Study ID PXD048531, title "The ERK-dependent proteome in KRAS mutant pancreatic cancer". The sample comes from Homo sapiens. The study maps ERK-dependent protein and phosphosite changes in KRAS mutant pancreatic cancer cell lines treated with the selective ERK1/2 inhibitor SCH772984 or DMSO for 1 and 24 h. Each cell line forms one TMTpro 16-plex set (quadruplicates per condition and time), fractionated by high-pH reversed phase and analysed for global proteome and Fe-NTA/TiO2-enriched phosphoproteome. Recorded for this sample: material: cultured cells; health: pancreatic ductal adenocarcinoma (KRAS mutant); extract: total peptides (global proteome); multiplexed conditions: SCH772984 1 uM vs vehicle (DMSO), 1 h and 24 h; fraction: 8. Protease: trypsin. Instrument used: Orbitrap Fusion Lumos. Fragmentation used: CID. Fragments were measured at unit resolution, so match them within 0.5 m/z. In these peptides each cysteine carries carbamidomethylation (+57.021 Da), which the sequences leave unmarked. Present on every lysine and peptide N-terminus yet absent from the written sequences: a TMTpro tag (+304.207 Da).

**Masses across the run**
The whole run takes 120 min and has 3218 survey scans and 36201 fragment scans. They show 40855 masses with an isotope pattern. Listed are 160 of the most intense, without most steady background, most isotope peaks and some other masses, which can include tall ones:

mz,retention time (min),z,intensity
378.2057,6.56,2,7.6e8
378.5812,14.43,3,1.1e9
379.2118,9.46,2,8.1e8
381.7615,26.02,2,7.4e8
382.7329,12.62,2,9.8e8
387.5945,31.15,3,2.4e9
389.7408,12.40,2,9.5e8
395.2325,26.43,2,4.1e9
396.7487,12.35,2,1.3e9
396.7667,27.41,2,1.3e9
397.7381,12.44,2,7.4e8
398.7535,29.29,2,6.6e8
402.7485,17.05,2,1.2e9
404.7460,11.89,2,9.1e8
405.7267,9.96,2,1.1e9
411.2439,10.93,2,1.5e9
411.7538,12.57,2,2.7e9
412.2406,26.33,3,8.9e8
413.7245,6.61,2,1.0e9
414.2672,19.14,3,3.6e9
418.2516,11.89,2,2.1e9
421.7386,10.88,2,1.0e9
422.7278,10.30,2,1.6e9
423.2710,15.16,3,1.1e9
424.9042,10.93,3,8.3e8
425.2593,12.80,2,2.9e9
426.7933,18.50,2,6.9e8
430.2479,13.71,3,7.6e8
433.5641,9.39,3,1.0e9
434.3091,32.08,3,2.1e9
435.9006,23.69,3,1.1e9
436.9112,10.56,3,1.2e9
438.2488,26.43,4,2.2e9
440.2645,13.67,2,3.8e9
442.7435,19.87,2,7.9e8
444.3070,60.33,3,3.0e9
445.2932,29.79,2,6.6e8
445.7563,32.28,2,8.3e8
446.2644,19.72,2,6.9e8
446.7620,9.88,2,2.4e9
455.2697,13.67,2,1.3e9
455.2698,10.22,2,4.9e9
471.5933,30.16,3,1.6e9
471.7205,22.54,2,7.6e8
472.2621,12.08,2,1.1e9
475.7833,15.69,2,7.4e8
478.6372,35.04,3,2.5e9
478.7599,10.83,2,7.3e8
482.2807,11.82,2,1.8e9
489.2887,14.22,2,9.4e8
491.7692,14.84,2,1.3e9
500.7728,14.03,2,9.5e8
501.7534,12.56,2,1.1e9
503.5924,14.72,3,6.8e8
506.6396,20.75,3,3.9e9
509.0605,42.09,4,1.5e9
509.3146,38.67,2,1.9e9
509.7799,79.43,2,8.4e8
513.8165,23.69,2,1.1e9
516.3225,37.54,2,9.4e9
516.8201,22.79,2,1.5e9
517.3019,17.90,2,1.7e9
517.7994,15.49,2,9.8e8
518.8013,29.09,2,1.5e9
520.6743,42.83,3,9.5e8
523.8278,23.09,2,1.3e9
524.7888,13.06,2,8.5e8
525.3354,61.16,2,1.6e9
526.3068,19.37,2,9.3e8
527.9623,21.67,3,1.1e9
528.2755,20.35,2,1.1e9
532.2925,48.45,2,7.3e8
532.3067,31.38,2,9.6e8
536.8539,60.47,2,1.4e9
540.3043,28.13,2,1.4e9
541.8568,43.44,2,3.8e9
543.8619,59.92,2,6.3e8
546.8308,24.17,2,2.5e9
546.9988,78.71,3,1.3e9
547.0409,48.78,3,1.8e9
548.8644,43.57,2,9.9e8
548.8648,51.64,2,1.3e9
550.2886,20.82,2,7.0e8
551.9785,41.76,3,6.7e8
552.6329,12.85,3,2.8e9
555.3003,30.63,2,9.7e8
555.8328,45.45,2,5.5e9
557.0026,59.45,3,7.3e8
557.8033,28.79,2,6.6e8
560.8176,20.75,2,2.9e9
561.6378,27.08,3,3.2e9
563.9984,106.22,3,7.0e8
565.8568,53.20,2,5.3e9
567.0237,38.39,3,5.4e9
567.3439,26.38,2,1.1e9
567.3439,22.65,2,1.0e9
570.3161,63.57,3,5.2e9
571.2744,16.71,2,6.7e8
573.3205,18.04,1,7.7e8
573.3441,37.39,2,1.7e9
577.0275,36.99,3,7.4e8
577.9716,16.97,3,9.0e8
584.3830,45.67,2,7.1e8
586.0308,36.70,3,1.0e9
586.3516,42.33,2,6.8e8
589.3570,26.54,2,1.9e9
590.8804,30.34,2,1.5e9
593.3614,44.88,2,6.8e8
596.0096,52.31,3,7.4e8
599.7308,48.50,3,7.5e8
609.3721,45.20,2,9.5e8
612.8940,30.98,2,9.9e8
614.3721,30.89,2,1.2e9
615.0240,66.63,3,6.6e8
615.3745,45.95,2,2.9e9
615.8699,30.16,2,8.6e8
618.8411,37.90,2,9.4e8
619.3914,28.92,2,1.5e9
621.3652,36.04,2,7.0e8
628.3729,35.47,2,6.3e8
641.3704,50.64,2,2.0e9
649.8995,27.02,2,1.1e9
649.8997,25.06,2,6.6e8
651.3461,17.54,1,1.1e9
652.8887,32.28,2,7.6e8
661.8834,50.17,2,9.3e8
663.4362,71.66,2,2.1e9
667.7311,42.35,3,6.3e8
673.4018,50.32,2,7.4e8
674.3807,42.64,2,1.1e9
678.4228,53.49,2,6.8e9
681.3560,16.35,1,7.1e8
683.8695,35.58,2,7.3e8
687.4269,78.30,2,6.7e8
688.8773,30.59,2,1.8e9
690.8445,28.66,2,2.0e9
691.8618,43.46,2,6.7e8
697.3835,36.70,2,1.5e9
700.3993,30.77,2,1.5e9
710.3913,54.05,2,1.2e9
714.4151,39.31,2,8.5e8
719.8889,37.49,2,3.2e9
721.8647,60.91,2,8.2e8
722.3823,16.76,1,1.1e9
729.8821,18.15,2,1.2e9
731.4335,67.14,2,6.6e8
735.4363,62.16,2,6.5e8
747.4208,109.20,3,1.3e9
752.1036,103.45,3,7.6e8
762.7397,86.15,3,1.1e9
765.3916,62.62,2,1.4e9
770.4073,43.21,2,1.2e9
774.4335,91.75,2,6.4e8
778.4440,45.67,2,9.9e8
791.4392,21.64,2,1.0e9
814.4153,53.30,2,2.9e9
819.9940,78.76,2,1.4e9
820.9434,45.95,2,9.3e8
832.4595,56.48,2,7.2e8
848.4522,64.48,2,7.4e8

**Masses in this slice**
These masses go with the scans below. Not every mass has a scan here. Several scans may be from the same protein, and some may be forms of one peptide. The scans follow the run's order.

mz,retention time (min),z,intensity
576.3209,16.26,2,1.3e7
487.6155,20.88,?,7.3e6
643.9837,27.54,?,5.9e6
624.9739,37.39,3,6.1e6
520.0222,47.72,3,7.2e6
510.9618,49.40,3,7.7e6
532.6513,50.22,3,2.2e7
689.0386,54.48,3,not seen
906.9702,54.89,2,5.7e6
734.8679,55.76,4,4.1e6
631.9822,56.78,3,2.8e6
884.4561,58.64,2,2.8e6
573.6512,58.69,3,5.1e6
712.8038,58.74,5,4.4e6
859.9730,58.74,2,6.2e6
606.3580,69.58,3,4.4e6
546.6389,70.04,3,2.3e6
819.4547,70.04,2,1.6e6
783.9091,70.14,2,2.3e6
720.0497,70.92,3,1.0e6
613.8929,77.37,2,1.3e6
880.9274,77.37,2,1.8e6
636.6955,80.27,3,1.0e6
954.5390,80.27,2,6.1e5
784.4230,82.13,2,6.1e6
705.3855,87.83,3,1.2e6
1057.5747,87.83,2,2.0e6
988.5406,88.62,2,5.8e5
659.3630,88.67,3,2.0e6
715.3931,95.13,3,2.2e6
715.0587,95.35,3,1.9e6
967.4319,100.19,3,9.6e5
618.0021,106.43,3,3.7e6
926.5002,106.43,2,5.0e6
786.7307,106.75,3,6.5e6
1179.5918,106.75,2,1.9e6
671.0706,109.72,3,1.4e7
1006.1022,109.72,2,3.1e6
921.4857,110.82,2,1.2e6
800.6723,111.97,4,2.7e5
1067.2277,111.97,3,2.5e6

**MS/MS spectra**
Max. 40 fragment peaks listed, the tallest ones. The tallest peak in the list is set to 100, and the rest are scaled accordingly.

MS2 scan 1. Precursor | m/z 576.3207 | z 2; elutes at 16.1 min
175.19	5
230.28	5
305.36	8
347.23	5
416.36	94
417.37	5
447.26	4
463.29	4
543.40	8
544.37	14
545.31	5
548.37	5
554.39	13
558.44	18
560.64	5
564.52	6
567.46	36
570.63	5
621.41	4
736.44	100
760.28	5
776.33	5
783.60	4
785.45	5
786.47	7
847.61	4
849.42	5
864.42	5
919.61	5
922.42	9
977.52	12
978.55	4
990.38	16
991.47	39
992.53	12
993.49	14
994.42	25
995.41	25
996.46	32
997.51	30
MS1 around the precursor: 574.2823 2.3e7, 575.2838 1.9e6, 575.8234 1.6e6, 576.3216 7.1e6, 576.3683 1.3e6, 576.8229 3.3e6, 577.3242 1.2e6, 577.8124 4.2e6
Hits:
#1 AASSDQLR (fairly high)
Interpreted peaks:
175.19	y1
416.36	y3
417.37	y3 M+1
447.26	b2
567.46	prec-H2O²⁺
621.41	b4
736.44	b5
776.33	y7
847.61	b6-NH3
864.42	b6
977.52	b7
978.55	b7 M+1

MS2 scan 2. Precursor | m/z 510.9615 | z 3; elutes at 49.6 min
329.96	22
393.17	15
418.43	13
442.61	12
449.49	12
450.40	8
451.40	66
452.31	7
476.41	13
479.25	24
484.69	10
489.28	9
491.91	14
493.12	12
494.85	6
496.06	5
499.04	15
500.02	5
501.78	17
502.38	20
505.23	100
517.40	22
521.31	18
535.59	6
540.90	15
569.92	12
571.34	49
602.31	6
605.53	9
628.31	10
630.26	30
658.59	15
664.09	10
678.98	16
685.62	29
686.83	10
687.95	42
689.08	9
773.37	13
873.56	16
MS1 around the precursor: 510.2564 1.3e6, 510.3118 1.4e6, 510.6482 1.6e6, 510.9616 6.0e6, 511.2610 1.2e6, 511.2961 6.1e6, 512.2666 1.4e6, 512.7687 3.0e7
Hits:
#1 LVLQDHQAFR (high)
Interpreted peaks:
329.96	y5²⁺
393.17	y3
418.43	b1
451.40	y7²⁺
505.23	prec-H2O³⁺
517.40	b2
521.31	y4
569.92	b7²⁺
605.53	b8²⁺
678.98	b9²⁺
773.37	y6
873.56	b5

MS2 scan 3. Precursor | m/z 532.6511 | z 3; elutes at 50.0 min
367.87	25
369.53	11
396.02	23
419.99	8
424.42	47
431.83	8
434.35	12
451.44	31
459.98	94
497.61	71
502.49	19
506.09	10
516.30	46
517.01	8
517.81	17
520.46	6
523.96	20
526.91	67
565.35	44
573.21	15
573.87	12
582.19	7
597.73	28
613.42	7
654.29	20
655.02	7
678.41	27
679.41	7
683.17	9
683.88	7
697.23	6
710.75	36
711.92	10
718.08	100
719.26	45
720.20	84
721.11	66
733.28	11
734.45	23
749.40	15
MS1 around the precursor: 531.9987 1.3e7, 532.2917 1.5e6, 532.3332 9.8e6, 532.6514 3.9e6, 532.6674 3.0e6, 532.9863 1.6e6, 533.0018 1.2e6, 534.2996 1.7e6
Hits:
#1 EYHLAINK (high)
Interpreted peaks:
367.87	b3²⁺
424.42	b4²⁺
431.83	y5²⁺
434.35	b1
451.44	y1
459.98	b5²⁺
516.30	b6²⁺
526.91	prec-H2O³⁺
565.35	y2
582.19	y7²⁺
678.41	y3
679.41	y3 M+1
734.45	b3
749.40	y4

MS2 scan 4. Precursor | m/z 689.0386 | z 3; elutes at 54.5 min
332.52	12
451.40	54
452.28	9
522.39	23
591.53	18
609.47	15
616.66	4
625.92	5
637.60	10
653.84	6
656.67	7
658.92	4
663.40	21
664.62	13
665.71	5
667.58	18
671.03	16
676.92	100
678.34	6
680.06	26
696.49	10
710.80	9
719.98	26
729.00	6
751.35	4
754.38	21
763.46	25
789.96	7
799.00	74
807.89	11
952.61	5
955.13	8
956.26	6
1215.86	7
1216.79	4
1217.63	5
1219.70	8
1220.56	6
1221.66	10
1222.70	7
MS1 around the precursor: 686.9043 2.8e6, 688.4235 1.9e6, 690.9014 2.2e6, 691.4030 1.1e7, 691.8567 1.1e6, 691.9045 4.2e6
Hits:
#1 FEGLSQQSSTSSAK (fairly high)
Interpreted peaks:
451.40	y1
522.39	y2
591.53	b8²⁺
609.47	y3
625.92	b9-H2O²⁺
696.49	y4
719.98	b11-H2O²⁺
729.00	b11²⁺
751.35	b4
763.46	b12-H2O²⁺
807.89	b13²⁺ or y13²⁺

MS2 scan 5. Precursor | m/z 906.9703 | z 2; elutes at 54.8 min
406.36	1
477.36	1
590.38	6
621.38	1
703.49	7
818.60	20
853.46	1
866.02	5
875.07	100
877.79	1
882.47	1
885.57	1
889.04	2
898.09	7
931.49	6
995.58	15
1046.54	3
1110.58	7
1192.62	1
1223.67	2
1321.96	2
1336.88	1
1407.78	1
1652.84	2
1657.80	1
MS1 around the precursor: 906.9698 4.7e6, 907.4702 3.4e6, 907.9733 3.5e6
Hits:
#1 TALIN[+0.9840]STGEEVAM[+15.9949]R (high)
Interpreted peaks:
406.36	b1
477.36	b2
590.38	b3
621.38	y5
703.49	b4
818.60	b5
898.09	prec-H2O²⁺
995.58	y9
1046.54	b8-NH3
1110.58	y10

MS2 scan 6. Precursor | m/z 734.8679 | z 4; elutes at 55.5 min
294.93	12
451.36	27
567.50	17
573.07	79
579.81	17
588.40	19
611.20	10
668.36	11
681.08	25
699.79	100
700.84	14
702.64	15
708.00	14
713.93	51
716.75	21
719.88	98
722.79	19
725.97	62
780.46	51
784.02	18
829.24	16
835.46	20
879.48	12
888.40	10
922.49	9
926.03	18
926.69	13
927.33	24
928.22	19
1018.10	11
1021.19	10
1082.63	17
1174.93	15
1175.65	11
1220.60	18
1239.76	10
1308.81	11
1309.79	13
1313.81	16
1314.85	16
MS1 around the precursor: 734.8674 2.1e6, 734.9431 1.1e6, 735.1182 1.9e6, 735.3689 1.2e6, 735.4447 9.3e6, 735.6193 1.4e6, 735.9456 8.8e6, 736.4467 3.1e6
Hits:
#1 CTVDVPEDLREACANENAHK (fairly high)
Interpreted peaks:
294.93	y2²⁺
451.36	y1
573.07	y12³⁺
588.40	y2
713.93	y16-H2O³⁺
719.88	y16³⁺
780.46	b4
879.48	b5
1018.10	b15²⁺
1082.63	b16²⁺
1174.93	b18²⁺
1220.60	b8

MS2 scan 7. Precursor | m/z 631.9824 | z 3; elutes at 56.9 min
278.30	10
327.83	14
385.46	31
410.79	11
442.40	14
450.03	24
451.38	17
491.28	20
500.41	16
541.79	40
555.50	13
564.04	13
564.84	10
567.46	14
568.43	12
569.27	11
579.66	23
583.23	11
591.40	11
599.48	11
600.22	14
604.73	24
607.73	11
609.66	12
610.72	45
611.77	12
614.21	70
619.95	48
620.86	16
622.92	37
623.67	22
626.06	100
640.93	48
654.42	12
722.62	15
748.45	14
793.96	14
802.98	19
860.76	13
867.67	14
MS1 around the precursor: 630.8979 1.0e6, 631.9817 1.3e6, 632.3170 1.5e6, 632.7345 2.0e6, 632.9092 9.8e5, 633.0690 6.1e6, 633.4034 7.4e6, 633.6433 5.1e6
Hits:
#1 HLVDETM[+15.9949]DPFVDR (high)
Interpreted peaks:
278.30	b2²⁺
327.83	b3²⁺
385.46	b4²⁺
442.40	b1
450.03	b5²⁺
491.28	b6-H2O²⁺
500.41	b6²⁺
555.50	b2
626.06	prec-H2O³⁺
654.42	b3
748.45	y6
793.96	b11-H2O²⁺
802.98	b11²⁺
860.76	b12²⁺

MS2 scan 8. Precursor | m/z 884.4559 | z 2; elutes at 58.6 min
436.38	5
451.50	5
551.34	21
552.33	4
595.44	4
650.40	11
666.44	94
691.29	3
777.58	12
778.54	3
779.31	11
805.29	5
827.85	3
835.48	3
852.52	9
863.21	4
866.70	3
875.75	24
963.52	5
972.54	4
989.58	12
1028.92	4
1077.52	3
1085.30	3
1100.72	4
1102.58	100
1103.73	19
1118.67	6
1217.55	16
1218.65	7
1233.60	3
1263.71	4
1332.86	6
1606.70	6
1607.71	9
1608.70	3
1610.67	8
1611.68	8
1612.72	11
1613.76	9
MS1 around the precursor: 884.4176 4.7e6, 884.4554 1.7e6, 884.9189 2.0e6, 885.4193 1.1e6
Hits:
#1 DDDEPGPWTK (high)
Interpreted peaks:
451.50	y1
650.40	b3
779.31	b4
835.48	y4
875.75	prec-H2O²⁺
972.54	y6-NH3
989.58	y6
1100.72	y7-H2O
1118.67	y7
1233.60	y8

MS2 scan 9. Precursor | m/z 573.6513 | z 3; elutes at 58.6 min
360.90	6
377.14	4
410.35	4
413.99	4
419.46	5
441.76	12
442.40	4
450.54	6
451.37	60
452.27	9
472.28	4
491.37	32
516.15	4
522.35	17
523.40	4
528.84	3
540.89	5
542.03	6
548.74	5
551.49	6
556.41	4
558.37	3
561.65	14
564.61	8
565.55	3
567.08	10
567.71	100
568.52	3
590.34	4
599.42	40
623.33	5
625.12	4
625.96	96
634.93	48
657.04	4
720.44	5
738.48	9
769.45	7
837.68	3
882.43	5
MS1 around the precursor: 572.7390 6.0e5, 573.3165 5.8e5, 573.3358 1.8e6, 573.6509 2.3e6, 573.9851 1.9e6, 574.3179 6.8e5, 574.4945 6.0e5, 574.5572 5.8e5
Hits:
#1 FNQGMVDTAK (high)
Interpreted peaks:
441.76	b5²⁺
451.37	y1
491.37	b6²⁺
522.35	y2
523.40	y2 M+1
548.74	b7²⁺
567.71	prec-H2O³⁺
599.42	b8²⁺
623.33	y3
625.96	b9-H2O²⁺
634.93	b9²⁺
720.44	y4-H2O
738.48	y4
882.43	b5

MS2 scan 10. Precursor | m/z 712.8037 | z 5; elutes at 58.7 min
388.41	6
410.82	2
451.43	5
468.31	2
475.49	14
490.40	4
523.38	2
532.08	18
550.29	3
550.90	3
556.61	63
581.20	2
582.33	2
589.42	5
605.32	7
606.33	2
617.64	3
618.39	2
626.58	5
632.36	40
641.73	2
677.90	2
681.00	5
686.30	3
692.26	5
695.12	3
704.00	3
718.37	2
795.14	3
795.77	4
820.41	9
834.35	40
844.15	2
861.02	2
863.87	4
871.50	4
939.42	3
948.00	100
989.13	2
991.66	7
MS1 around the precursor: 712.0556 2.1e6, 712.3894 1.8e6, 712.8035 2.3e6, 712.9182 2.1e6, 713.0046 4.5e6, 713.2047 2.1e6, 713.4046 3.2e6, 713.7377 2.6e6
Hits:
#1 STAQQELDGKPASPTPVIVASHTANK (fairly high)
Interpreted peaks:
451.43	y1
475.49	b6²⁺ or b2-H2O
532.08	b7²⁺
632.36	y16³⁺
692.26	b4
820.41	b5
834.35	b10²⁺
948.00	y16²⁺

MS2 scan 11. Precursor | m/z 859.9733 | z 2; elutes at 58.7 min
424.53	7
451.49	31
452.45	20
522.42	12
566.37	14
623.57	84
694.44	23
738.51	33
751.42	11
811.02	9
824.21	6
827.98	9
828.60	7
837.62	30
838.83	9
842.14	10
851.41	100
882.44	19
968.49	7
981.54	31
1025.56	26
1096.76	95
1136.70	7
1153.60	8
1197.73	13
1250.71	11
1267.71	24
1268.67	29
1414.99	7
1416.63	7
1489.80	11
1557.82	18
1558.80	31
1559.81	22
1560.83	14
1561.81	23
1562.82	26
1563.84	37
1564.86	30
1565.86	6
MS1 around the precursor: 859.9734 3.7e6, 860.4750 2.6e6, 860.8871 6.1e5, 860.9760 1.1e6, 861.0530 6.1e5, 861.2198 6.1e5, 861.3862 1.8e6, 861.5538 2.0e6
Same neutral mass as scan 9, at another charge and at about the same time. Shared peaks include scan 9's b5, y1, y2, y3 and y4.
Hits:
#1 FNQGMVDTAK (high)
Interpreted peaks:
424.53	a1
451.49	y1
522.42	y2
566.37	b2
623.57	y3
694.44	b3
738.51	y4
751.42	b4
837.62	y5
851.41	prec-H2O²⁺
882.44	b5
968.49	y6
981.54	b6
1025.56	y7
1096.76	b7
1136.70	y8-NH3
1153.60	y8
1197.73	b8
1250.71	b9-H2O or y9-NH3
1267.71	y9
1268.67	b9

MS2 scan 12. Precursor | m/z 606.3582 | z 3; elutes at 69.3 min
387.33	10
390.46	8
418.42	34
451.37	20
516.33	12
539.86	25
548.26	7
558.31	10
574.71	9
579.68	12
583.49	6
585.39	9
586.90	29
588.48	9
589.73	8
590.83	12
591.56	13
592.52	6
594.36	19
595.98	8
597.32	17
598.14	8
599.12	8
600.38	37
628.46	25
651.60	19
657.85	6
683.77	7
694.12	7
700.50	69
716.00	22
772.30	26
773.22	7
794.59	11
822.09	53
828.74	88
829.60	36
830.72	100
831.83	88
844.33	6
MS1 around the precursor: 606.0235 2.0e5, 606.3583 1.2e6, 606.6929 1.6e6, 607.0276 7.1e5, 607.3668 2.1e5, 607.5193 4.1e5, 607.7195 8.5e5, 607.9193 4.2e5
Hits:
#1 IPLPAGYREEIVR (high)
Interpreted peaks:
387.33	y3
418.42	b1
516.33	y4
628.46	b3
651.60	b9²⁺
700.50	y12²⁺
716.00	b10²⁺
822.09	b12²⁺

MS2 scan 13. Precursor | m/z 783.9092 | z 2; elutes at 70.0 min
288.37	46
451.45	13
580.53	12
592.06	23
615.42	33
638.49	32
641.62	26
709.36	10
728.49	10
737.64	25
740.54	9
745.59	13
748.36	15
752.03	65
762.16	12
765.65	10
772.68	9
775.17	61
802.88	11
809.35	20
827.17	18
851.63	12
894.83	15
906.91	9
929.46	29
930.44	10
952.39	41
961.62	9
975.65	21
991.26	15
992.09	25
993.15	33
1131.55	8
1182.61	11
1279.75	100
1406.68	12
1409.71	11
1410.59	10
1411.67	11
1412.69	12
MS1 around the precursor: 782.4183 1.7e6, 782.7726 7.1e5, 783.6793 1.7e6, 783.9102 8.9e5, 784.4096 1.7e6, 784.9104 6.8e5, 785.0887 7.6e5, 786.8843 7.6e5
Hits:
#1 MSDAAGDIVDIR (fairly high)
Interpreted peaks:
288.37	y2
615.42	y5
638.49	b3
709.36	b4
775.17	prec-H2O²⁺
929.46	y9
930.44	y9 M+1
952.39	b7
1131.55	y11
1279.75	b10

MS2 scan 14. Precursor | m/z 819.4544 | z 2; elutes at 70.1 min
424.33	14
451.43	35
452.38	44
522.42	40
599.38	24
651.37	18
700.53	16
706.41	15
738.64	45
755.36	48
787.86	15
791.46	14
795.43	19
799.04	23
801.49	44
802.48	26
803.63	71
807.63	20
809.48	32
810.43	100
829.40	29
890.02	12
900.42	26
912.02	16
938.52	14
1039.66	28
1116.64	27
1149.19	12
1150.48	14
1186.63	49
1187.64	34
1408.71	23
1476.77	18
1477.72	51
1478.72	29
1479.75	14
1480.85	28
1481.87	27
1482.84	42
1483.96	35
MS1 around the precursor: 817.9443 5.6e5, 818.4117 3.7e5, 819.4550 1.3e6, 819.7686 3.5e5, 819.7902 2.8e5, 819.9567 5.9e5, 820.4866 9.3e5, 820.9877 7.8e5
Hits:
#1 FFTEASEAK (high)
Interpreted peaks:
424.33	a1
451.43	y1
452.38	b1
522.42	y2
599.38	b2
651.37	y3
700.53	b3
738.64	y4
791.46	y5-H2O
809.48	y5
810.43	prec-H2O²⁺
829.40	b4
900.42	b5
938.52	y6
1039.66	y7
1116.64	b7
1186.63	y8

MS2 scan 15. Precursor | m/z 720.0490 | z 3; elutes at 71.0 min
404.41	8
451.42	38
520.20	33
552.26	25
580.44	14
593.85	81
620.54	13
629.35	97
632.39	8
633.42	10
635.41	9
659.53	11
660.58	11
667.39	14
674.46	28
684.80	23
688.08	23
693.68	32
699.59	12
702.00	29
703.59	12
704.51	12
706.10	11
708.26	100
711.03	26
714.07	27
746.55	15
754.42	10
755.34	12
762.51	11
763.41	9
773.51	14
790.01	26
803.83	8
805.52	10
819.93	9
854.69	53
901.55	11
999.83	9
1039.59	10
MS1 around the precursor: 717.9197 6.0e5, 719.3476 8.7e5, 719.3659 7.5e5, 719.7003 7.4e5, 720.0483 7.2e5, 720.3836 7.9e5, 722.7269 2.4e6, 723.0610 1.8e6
Hits:
#1 ELLLQEDDSGSDTK (high)
Interpreted peaks:
451.42	y1
552.26	y2
629.35	y9²⁺
632.39	a3
667.39	y3
674.46	b9²⁺
693.68	y10²⁺
714.07	prec-H2O³⁺
746.55	b11²⁺
754.42	y4
773.51	b4
803.83	b12²⁺
854.69	b13²⁺
901.55	b5

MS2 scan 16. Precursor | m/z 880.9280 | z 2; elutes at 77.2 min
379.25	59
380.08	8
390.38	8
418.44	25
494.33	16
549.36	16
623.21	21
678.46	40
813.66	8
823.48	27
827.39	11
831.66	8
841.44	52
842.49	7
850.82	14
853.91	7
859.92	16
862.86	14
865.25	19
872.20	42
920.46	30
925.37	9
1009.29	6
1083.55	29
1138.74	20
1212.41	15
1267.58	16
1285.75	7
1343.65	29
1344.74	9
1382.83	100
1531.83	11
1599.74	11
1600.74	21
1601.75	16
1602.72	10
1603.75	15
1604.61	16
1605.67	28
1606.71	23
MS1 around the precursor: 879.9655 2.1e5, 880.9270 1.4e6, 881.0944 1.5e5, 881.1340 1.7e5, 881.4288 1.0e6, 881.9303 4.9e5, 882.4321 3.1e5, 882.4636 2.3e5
Hits:
#1 LMEYPAEEN[+0.9840]GFR (high)
Interpreted peaks:
379.25	y3
380.08	y3 M+1
390.38	a1
418.44	b1
494.33	y4
549.36	b2
623.21	y5
678.46	b3
813.66	a4
823.48	y7 or b4-H2O
841.44	b4
842.49	b4 M+1
872.20	prec-H2O²⁺
920.46	y8
1083.55	y9
1138.74	b7
1267.58	b8
1343.65	y11
1344.74	y11 M+1
1382.83	b9

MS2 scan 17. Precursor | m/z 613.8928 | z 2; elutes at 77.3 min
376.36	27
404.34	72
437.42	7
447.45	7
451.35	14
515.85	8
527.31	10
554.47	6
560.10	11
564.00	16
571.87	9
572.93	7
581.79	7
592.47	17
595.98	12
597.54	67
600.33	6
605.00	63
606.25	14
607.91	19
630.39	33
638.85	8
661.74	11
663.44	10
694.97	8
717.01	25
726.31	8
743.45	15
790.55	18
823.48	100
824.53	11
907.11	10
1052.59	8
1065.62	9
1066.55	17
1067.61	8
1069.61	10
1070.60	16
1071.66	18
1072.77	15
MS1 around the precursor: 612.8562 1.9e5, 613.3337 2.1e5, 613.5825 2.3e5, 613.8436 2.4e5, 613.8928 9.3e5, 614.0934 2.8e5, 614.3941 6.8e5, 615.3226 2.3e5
Hits:
#1 VPELPVIR (high)
Interpreted peaks:
376.36	a1
404.34	b1
597.54	y5
605.00	prec-H2O²⁺
630.39	b3
743.45	b4
823.48	y7
824.53	y7 M+1
1052.59	b7

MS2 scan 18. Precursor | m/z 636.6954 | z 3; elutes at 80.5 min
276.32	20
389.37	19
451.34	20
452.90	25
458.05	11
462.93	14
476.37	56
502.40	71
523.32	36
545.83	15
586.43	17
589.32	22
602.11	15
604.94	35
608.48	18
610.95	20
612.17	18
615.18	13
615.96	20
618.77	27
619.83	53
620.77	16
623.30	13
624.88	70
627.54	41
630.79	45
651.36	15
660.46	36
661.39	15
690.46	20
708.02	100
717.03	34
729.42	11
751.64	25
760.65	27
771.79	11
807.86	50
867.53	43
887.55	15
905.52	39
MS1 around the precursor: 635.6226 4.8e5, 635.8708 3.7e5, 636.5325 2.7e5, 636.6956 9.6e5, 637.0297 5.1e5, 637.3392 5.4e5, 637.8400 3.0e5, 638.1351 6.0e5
Hits:
#1 VSAVDQVSQTISLTR (high)
Interpreted peaks:
276.32	y2
389.37	y3
476.37	y4
502.40	b7²⁺
545.83	b8²⁺
589.32	y5
630.79	prec-H2O³⁺
660.46	b10²⁺
690.46	y6
708.02	b11-H2O²⁺
717.03	b11²⁺
751.64	b12-H2O²⁺
760.65	b12²⁺
867.53	b14²⁺
887.55	b6-NH3 or y8-H2O
905.52	y8

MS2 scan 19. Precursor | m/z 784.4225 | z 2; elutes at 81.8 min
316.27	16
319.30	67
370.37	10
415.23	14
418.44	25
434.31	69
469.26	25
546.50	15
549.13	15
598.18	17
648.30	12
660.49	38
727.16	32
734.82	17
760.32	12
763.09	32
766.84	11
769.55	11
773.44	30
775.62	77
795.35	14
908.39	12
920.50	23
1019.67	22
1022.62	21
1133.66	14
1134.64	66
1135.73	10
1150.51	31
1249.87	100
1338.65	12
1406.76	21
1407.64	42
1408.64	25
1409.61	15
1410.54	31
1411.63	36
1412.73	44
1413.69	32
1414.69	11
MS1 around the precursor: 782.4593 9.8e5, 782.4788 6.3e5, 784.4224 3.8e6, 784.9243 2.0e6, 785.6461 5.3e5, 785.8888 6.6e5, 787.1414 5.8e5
Hits:
#1 LQNLFVDDSGR (high)
Interpreted peaks:
319.30	y3
418.44	b1
434.31	y4
546.50	b2
549.13	y5
648.30	y6
660.49	b3
773.44	b4
775.62	prec-H2O²⁺
795.35	y7
908.39	y8
920.50	b5
1019.67	b6
1022.62	y9
1133.66	y10-NH3
1134.64	b7
1135.73	b7 M+1
1150.51	y10
1249.87	b8

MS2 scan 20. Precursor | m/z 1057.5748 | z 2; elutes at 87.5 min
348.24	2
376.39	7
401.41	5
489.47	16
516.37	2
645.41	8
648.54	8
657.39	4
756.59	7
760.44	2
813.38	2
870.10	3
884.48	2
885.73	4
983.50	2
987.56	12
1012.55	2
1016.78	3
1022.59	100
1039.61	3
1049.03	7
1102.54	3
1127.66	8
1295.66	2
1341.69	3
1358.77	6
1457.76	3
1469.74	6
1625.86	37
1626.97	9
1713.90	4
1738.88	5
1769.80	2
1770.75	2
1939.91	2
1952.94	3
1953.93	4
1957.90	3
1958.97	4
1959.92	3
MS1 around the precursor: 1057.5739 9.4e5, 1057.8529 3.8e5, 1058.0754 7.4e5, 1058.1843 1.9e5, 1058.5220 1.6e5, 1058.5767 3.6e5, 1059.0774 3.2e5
Hits:
#1 ALPAVQQN[+0.9840]NLDEDLIR (high)
Interpreted peaks:
348.24	a1
376.39	b1
401.41	y3
489.47	b2
516.37	y4
645.41	y5
657.39	b4
756.59	b5
760.44	y6
870.10	y15²⁺
884.48	b6
987.56	y8
1012.55	b7
1102.54	y9
1127.66	b8
1341.69	y11-NH3
1358.77	y11
1457.76	y12
1469.74	b11
1625.86	y14
1626.97	y14 M+1
1713.90	b13
1738.88	y15
1939.91	b15

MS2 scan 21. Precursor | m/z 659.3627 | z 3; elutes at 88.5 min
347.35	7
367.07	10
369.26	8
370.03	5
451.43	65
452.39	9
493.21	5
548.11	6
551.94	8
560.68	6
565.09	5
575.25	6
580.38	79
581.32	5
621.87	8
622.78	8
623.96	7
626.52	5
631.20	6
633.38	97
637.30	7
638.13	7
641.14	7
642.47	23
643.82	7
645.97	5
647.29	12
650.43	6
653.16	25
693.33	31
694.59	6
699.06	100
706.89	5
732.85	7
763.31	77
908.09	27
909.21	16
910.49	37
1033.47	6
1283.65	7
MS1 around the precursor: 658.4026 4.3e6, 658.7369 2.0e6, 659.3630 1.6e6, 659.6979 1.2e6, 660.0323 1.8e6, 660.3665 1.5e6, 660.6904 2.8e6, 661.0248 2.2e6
Hits:
#1 LEELDESYIEK (high)
Interpreted peaks:
347.35	y3²⁺
451.43	y1
452.39	y1 M+1
551.94	b7-H2O²⁺
580.38	y2
581.32	y2 M+1
633.38	b8-H2O²⁺
642.47	b8²⁺
693.33	y3
699.06	b9²⁺
763.31	b10²⁺
1033.47	b6
1283.65	b8

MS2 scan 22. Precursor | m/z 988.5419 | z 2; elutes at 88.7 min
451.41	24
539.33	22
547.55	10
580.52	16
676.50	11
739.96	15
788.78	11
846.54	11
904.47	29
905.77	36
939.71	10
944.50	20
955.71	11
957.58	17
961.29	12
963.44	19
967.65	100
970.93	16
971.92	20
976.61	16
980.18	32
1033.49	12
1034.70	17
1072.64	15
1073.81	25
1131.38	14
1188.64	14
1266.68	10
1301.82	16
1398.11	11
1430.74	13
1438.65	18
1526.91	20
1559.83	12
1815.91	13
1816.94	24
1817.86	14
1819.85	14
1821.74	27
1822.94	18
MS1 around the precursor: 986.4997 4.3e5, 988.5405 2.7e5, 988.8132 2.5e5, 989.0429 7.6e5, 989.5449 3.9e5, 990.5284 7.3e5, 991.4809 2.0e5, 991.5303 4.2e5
The same neutral mass as scan 21, at another charge and at about the same time. The peaks in common include scan 21's b6, y1 and y2.
Hits:
#1 LEELDESYIEK (fairly high)
Interpreted peaks:
451.41	y1
547.55	b2
580.52	y2
676.50	b3
904.47	b5
1033.49	b6
1072.64	y6

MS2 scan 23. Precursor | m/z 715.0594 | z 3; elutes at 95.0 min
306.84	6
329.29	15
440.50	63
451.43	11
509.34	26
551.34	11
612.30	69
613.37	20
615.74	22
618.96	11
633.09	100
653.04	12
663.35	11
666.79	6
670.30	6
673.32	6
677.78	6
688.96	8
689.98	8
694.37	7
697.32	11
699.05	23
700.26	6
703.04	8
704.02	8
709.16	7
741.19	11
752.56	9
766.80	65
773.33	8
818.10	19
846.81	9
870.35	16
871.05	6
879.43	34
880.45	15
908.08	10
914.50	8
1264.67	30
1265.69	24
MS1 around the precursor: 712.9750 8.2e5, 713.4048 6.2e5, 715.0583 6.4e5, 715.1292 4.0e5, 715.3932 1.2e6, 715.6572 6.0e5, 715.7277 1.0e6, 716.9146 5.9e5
Hits:
#1 GFPGPPGPPGVPGLPGEPGR (fairly high)
Interpreted peaks:
306.84	y6²⁺
329.29	y3
440.50	y9²⁺
509.34	b2
612.30	y6
613.37	y6 M+1
615.74	y13²⁺
633.09	b11²⁺
663.35	b4
709.16	prec-H2O³⁺
741.19	y16²⁺
766.80	b14²⁺
818.10	y18²⁺
879.43	y9
880.45	y9 M+1
908.08	b17²⁺
914.50	b7
1264.67	b11
1265.69	b11 M+1

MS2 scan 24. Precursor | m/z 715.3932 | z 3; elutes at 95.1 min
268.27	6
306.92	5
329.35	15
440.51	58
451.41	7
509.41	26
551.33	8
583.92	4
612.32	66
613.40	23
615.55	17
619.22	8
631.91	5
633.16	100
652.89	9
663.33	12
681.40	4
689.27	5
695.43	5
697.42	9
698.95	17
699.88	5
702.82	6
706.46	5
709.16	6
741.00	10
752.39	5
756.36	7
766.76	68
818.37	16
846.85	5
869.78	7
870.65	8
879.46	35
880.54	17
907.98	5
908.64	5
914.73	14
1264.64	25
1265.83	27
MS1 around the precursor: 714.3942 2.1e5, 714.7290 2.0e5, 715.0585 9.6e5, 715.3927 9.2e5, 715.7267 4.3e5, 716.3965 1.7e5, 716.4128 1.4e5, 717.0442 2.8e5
Hits:
#1 GFPGPPGPPGVPGLPGEPGR at M+1 (fairly high)
Interpreted peaks:
306.92	y6²⁺
329.35	y3
440.51	y9²⁺
509.41	b2
612.32	y6
613.40	y6 M+1
615.55	y13²⁺
633.16	b11²⁺
663.33	b4
681.40	b12²⁺
709.16	prec-H2O³⁺
741.00	y16²⁺
766.76	b14²⁺
818.37	y18²⁺
879.46	y9
880.54	y9 M+1
907.98	b17²⁺
914.73	b7
1264.64	b11

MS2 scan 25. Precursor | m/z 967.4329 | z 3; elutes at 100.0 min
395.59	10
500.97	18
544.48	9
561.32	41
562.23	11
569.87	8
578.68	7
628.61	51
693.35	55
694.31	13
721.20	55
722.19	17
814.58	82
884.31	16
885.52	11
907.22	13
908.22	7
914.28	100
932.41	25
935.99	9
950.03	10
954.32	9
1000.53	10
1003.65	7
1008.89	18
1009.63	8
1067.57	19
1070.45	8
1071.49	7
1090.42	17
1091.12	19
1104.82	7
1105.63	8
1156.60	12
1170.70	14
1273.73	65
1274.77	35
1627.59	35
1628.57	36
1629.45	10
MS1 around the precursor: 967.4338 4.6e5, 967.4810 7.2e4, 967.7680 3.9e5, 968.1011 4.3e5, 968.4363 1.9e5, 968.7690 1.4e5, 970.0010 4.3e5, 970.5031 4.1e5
Hits:
#1 CLDPPLSSVPSEDEWYCPECR (high)
Interpreted peaks:
500.97	b6²⁺
544.48	b7²⁺
561.32	y4
562.23	y4 M+1
693.35	b3
694.31	b3 M+1
721.20	y5
814.58	y12²⁺
884.31	y6
907.22	y14²⁺ or b14-H2O²⁺
1000.53	b6
1008.89	b15²⁺
1070.45	y7
1090.42	b16²⁺
1104.82	y18²⁺
1156.60	b8-H2O
1170.70	b17²⁺
1273.73	b9
1274.77	b9 M+1
1627.59	y12
1628.57	y12 M+1

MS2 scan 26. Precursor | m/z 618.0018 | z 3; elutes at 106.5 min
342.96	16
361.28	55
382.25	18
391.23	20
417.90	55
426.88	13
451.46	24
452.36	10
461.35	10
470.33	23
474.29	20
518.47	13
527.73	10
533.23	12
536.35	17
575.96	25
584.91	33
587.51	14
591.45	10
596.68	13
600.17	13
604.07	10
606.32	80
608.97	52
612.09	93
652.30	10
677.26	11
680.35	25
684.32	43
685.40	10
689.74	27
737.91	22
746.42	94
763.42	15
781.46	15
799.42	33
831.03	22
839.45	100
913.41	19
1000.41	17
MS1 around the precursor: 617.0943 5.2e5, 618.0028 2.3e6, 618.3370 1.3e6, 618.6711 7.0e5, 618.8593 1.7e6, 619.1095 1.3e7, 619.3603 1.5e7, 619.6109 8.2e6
Hits:
#1 DLFTASNDPLLWR (high)
Interpreted peaks:
361.28	y2
391.23	y6-H2O²⁺ or b4²⁺
461.35	b6-H2O²⁺
470.33	b6²⁺
474.29	y3
518.47	b7-H2O²⁺
533.23	b2
536.35	y9²⁺
575.96	b8-H2O²⁺
584.91	b8²⁺
612.09	prec-H2O³⁺
680.35	b3
684.32	y5
685.40	y5 M+1
689.74	b10²⁺
746.42	b11²⁺
763.42	b4-H2O
781.46	b4
799.42	y6
839.45	b12²⁺
913.41	y7
1000.41	y8

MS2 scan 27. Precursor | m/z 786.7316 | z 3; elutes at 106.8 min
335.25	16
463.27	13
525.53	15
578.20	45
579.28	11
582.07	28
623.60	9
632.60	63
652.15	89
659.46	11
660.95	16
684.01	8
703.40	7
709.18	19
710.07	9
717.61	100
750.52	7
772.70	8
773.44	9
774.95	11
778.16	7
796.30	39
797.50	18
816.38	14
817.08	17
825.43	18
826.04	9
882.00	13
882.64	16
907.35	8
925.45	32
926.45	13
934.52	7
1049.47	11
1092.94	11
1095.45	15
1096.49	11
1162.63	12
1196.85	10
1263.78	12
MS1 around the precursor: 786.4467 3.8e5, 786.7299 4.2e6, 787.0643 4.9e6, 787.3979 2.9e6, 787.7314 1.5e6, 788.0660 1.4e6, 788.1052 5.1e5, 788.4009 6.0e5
Hits:
#1 LLQFQDLTGIESMDQCR (high)
Interpreted peaks:
335.25	y2
463.27	y3
525.53	b6²⁺
578.20	y4
579.28	y4 M+1
582.07	b7²⁺
623.60	b8-H2O²⁺
632.60	b8²⁺
652.15	b9-H2O²⁺
659.46	b3
660.95	b9²⁺
709.18	y5
710.07	y5 M+1
717.61	b10²⁺
772.70	b11-H2O²⁺
778.16	y6-H2O
796.30	y6
816.38	b12-H2O²⁺
825.43	b12²⁺
882.00	b13-H2O²⁺
907.35	y7-H2O
925.45	y7
926.45	y7 M+1
934.52	b5
1049.47	b6
1092.94	b16²⁺
1095.45	y9
1096.49	y9 M+1
1162.63	b7
1263.78	b8

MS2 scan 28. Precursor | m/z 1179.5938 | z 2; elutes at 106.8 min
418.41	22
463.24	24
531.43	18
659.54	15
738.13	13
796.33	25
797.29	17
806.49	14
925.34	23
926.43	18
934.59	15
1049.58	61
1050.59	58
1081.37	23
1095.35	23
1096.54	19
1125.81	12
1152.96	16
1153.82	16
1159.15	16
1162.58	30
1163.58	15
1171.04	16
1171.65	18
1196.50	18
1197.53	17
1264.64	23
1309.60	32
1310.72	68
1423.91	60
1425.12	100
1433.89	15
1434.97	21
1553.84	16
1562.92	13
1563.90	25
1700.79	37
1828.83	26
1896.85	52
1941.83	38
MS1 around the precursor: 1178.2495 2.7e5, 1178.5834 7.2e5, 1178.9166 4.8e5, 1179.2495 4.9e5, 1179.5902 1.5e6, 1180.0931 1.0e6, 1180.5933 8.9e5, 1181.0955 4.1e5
The same neutral mass as scan 27, in a different charge state and at about the same time. Shared peaks include scan 27's b3, b5, b6, b7, y3, y6, y7 and y9.
Hits:
#1 LLQFQDLTGIESMDQCR (high)
Interpreted peaks:
418.41	b1
463.24	y3
531.43	b2
659.54	b3
796.33	y6
797.29	y6 M+1
806.49	b4
925.34	y7
934.59	b5
1049.58	b6
1095.35	y9
1096.54	y9 M+1
1162.58	b7
1163.58	b7 M+1
1196.50	y10
1309.60	y11
1433.89	b10
1562.92	b11

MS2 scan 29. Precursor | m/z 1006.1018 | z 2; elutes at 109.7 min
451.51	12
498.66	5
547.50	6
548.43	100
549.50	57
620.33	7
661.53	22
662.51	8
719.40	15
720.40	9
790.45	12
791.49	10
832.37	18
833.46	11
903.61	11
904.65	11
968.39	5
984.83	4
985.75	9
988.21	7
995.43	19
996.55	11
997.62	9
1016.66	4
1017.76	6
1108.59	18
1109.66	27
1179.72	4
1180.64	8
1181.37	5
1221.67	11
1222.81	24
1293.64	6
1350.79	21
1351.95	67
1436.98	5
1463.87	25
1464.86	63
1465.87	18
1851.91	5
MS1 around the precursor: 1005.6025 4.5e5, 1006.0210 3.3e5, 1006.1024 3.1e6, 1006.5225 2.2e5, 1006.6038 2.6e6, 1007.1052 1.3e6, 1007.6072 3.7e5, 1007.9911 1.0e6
Hits:
#1 EDAVLYLLEIPK (high)
Interpreted peaks:
451.51	y1
548.43	y2
620.33	b3
661.53	y3
662.51	y3 M+1
719.40	b4
720.40	b4 M+1
790.45	y4
832.37	b5
833.46	b5 M+1
903.61	y5
995.43	b6
996.55	b6 M+1
1016.66	y6
1108.59	b7
1179.72	y7
1221.67	b8
1350.79	b9
1463.87	b10

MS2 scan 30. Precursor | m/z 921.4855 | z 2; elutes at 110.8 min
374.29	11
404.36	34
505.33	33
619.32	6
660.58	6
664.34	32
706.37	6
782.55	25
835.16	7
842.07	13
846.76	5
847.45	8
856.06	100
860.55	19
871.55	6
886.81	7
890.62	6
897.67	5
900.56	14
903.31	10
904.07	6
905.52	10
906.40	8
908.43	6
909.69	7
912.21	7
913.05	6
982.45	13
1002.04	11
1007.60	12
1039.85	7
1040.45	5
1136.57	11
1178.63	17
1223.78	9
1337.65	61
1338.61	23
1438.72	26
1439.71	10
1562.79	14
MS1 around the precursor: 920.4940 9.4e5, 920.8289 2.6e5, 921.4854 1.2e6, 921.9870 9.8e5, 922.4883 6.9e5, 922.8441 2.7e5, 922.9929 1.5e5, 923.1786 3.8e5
Hits:
#1 VPYPVFESNPEFL (high)
Interpreted peaks:
404.36	b1
505.33	y4
619.32	y5
664.34	b3
706.37	y6
860.55	b5
982.45	y8
1007.60	b6
1136.57	b7
1178.63	y10
1223.78	b8
1337.65	b9
1338.61	b9 M+1
1438.72	y12
1439.71	y12 M+1

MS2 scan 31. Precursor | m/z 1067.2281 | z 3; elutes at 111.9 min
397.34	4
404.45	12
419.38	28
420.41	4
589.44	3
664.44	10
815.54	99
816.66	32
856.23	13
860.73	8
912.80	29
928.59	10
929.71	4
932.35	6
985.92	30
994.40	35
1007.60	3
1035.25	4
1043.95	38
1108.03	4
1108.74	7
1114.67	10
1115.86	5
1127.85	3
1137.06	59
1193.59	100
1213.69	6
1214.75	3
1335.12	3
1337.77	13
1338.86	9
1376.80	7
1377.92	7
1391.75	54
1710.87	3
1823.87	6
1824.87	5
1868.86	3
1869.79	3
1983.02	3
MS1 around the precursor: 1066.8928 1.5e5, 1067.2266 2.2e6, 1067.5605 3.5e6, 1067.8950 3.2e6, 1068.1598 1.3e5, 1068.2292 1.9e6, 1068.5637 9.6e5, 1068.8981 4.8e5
Relative to scan 30, the neutral mass is about 1357.71 Da heavier. Recurring here: that scan's b1, b3, b5, b6 and b9.
Hits:
#1 VPYPVFESNPEFLYVEGLPEGIPFR (high)
Interpreted peaks:
404.45	b1
419.38	y3
420.41	y3 M+1
589.44	y5
664.44	b3
815.54	y7
816.66	y7 M+1
856.23	b12²⁺
860.73	b5
912.80	b13²⁺
928.59	y8
929.71	y8 M+1
932.35	y16²⁺
994.40	b14²⁺
1007.60	b6
1043.95	b15²⁺
1108.03	b16²⁺
1114.67	y10
1115.86	y10 M+1
1127.85	b17-H2O²⁺
1137.06	b17²⁺
1193.59	b18²⁺
1213.69	y11
1214.75	y11 M+1
1337.77	b9
1338.86	b9 M+1
1376.80	y12
1710.87	b12

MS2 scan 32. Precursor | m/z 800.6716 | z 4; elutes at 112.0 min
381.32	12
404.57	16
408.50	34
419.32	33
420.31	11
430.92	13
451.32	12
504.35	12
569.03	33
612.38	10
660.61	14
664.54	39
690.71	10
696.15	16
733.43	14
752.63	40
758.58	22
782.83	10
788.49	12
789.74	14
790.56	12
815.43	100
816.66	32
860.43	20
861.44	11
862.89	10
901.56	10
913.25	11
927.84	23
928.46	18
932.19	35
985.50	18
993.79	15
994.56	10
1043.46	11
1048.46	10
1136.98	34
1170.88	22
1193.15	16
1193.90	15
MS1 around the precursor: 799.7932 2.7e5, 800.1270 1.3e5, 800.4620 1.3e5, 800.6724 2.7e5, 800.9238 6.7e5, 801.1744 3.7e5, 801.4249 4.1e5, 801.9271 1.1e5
Same neutral mass as scan 31, in a different charge state and at about the same time. Shared peaks include scan 31's b5, b15²⁺, b17²⁺, b18²⁺, y3, y7, y8 and y16²⁺.
Hits:
#1 VPYPVFESNPEFLYVEGLPEGIPFR (fairly high)
Interpreted peaks:
408.50	y7²⁺
419.32	y3
420.31	y3 M+1
569.03	b7²⁺
664.54	b3
815.43	y7
860.43	b5
861.44	b5 M+1
928.46	y8
932.19	y16²⁺
985.50	y9
1043.46	b15²⁺
1136.98	b17²⁺
1170.88	y20²⁺
1193.15	b18²⁺

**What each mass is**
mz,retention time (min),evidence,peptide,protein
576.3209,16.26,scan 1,AASSDQLR,TJP2
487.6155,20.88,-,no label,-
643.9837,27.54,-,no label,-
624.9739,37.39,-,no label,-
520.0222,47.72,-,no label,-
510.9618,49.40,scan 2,LVLQDHQAFR,SRCAP
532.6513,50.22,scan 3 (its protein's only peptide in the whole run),EYHLAINK,GALM (rests on one peptide)
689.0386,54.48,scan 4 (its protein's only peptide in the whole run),FEGLSQQSSTSSAK,ASAP1 (rests on one peptide)
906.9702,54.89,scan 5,TALIN[+0.9840]STGEEVAM[+15.9949]R,LMNA
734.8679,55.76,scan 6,CTVDVPEDLREACANENAHK,FXR1
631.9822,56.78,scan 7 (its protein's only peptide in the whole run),HLVDETM[+15.9949]DPFVDR,NUP188 (rests on one peptide)
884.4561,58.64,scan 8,DDDEPGPWTK,UHRF1
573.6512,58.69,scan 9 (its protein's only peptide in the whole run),FNQGMVDTAK,CRELD2 (rests on one peptide)
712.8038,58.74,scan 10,STAQQELDGKPASPTPVIVASHTANK,COPB2
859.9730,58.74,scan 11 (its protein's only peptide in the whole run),FNQGMVDTAK,CRELD2 (rests on one peptide)
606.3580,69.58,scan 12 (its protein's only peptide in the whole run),IPLPAGYREEIVR,LSS (rests on one peptide)
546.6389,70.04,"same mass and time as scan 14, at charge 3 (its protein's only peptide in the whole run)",FFTEASEAK,ARB2A (rests on one peptide)
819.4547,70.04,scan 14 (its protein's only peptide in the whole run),FFTEASEAK,ARB2A (rests on one peptide)
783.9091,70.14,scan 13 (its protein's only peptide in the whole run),MSDAAGDIVDIR,URI1 (rests on one peptide)
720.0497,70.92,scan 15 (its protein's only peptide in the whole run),ELLLQEDDSGSDTK,CCDC88C (rests on one peptide)
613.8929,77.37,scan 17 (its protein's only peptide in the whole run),VPELPVIR,LDAH (rests on one peptide)
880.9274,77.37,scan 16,LMEYPAEEN[+0.9840]GFR,ATG5
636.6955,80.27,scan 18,VSAVDQVSQTISLTR,EDC3
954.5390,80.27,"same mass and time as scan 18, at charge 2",VSAVDQVSQTISLTR,EDC3
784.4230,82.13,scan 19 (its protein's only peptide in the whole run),LQNLFVDDSGR,TTC27 (rests on one peptide)
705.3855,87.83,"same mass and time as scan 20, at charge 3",ALPAVQQN[+0.9840]NLDEDLIR,UBA1
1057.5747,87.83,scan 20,ALPAVQQN[+0.9840]NLDEDLIR,UBA1
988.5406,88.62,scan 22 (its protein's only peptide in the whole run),LEELDESYIEK,XPO6 (rests on one peptide)
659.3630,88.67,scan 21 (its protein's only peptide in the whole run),LEELDESYIEK,XPO6 (rests on one peptide)
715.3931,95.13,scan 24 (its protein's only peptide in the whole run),GFPGPPGPPGVPGLPGEPGR at M+1,COL18A1 (rests on one peptide)
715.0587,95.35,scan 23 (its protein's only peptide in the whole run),GFPGPPGPPGVPGLPGEPGR,COL18A1 (rests on one peptide)
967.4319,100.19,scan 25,CLDPPLSSVPSEDEWYCPECR,UHRF1
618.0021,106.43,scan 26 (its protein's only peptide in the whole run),DLFTASNDPLLWR,FBXO7 (rests on one peptide)
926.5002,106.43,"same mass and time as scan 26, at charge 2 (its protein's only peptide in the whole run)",DLFTASNDPLLWR,FBXO7 (rests on one peptide)
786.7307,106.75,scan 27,LLQFQDLTGIESMDQCR,FAF2
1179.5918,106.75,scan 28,LLQFQDLTGIESMDQCR,FAF2
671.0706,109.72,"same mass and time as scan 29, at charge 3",EDAVLYLLEIPK,TJP2
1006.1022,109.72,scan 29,EDAVLYLLEIPK,TJP2
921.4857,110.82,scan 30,VPYPVFESNPEFL,GTF2I
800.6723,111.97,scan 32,VPYPVFESNPEFLYVEGLPEGIPFR,GTF2I
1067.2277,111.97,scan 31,VPYPVFESNPEFLYVEGLPEGIPFR,GTF2I

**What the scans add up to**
- Scans 1 and 29: 2 peptides of Tight junction protein 2 (TJP2, Q9UDY2). These scans cover residues 569-580 and 976-983 of its 1190 residues.
- Scans 8 and 25: 2 peptides of E3 ubiquitin-protein ligase UHRF1 (UHRF1, Q96T88). These scans cover residues 344-364 and 583-592 of its 793 residues.
- Scans 30, 31 and 32: 2 peptides of General transcription factor II-I (GTF2I, P78347). These scans cover residues 595-619 of its 998 residues.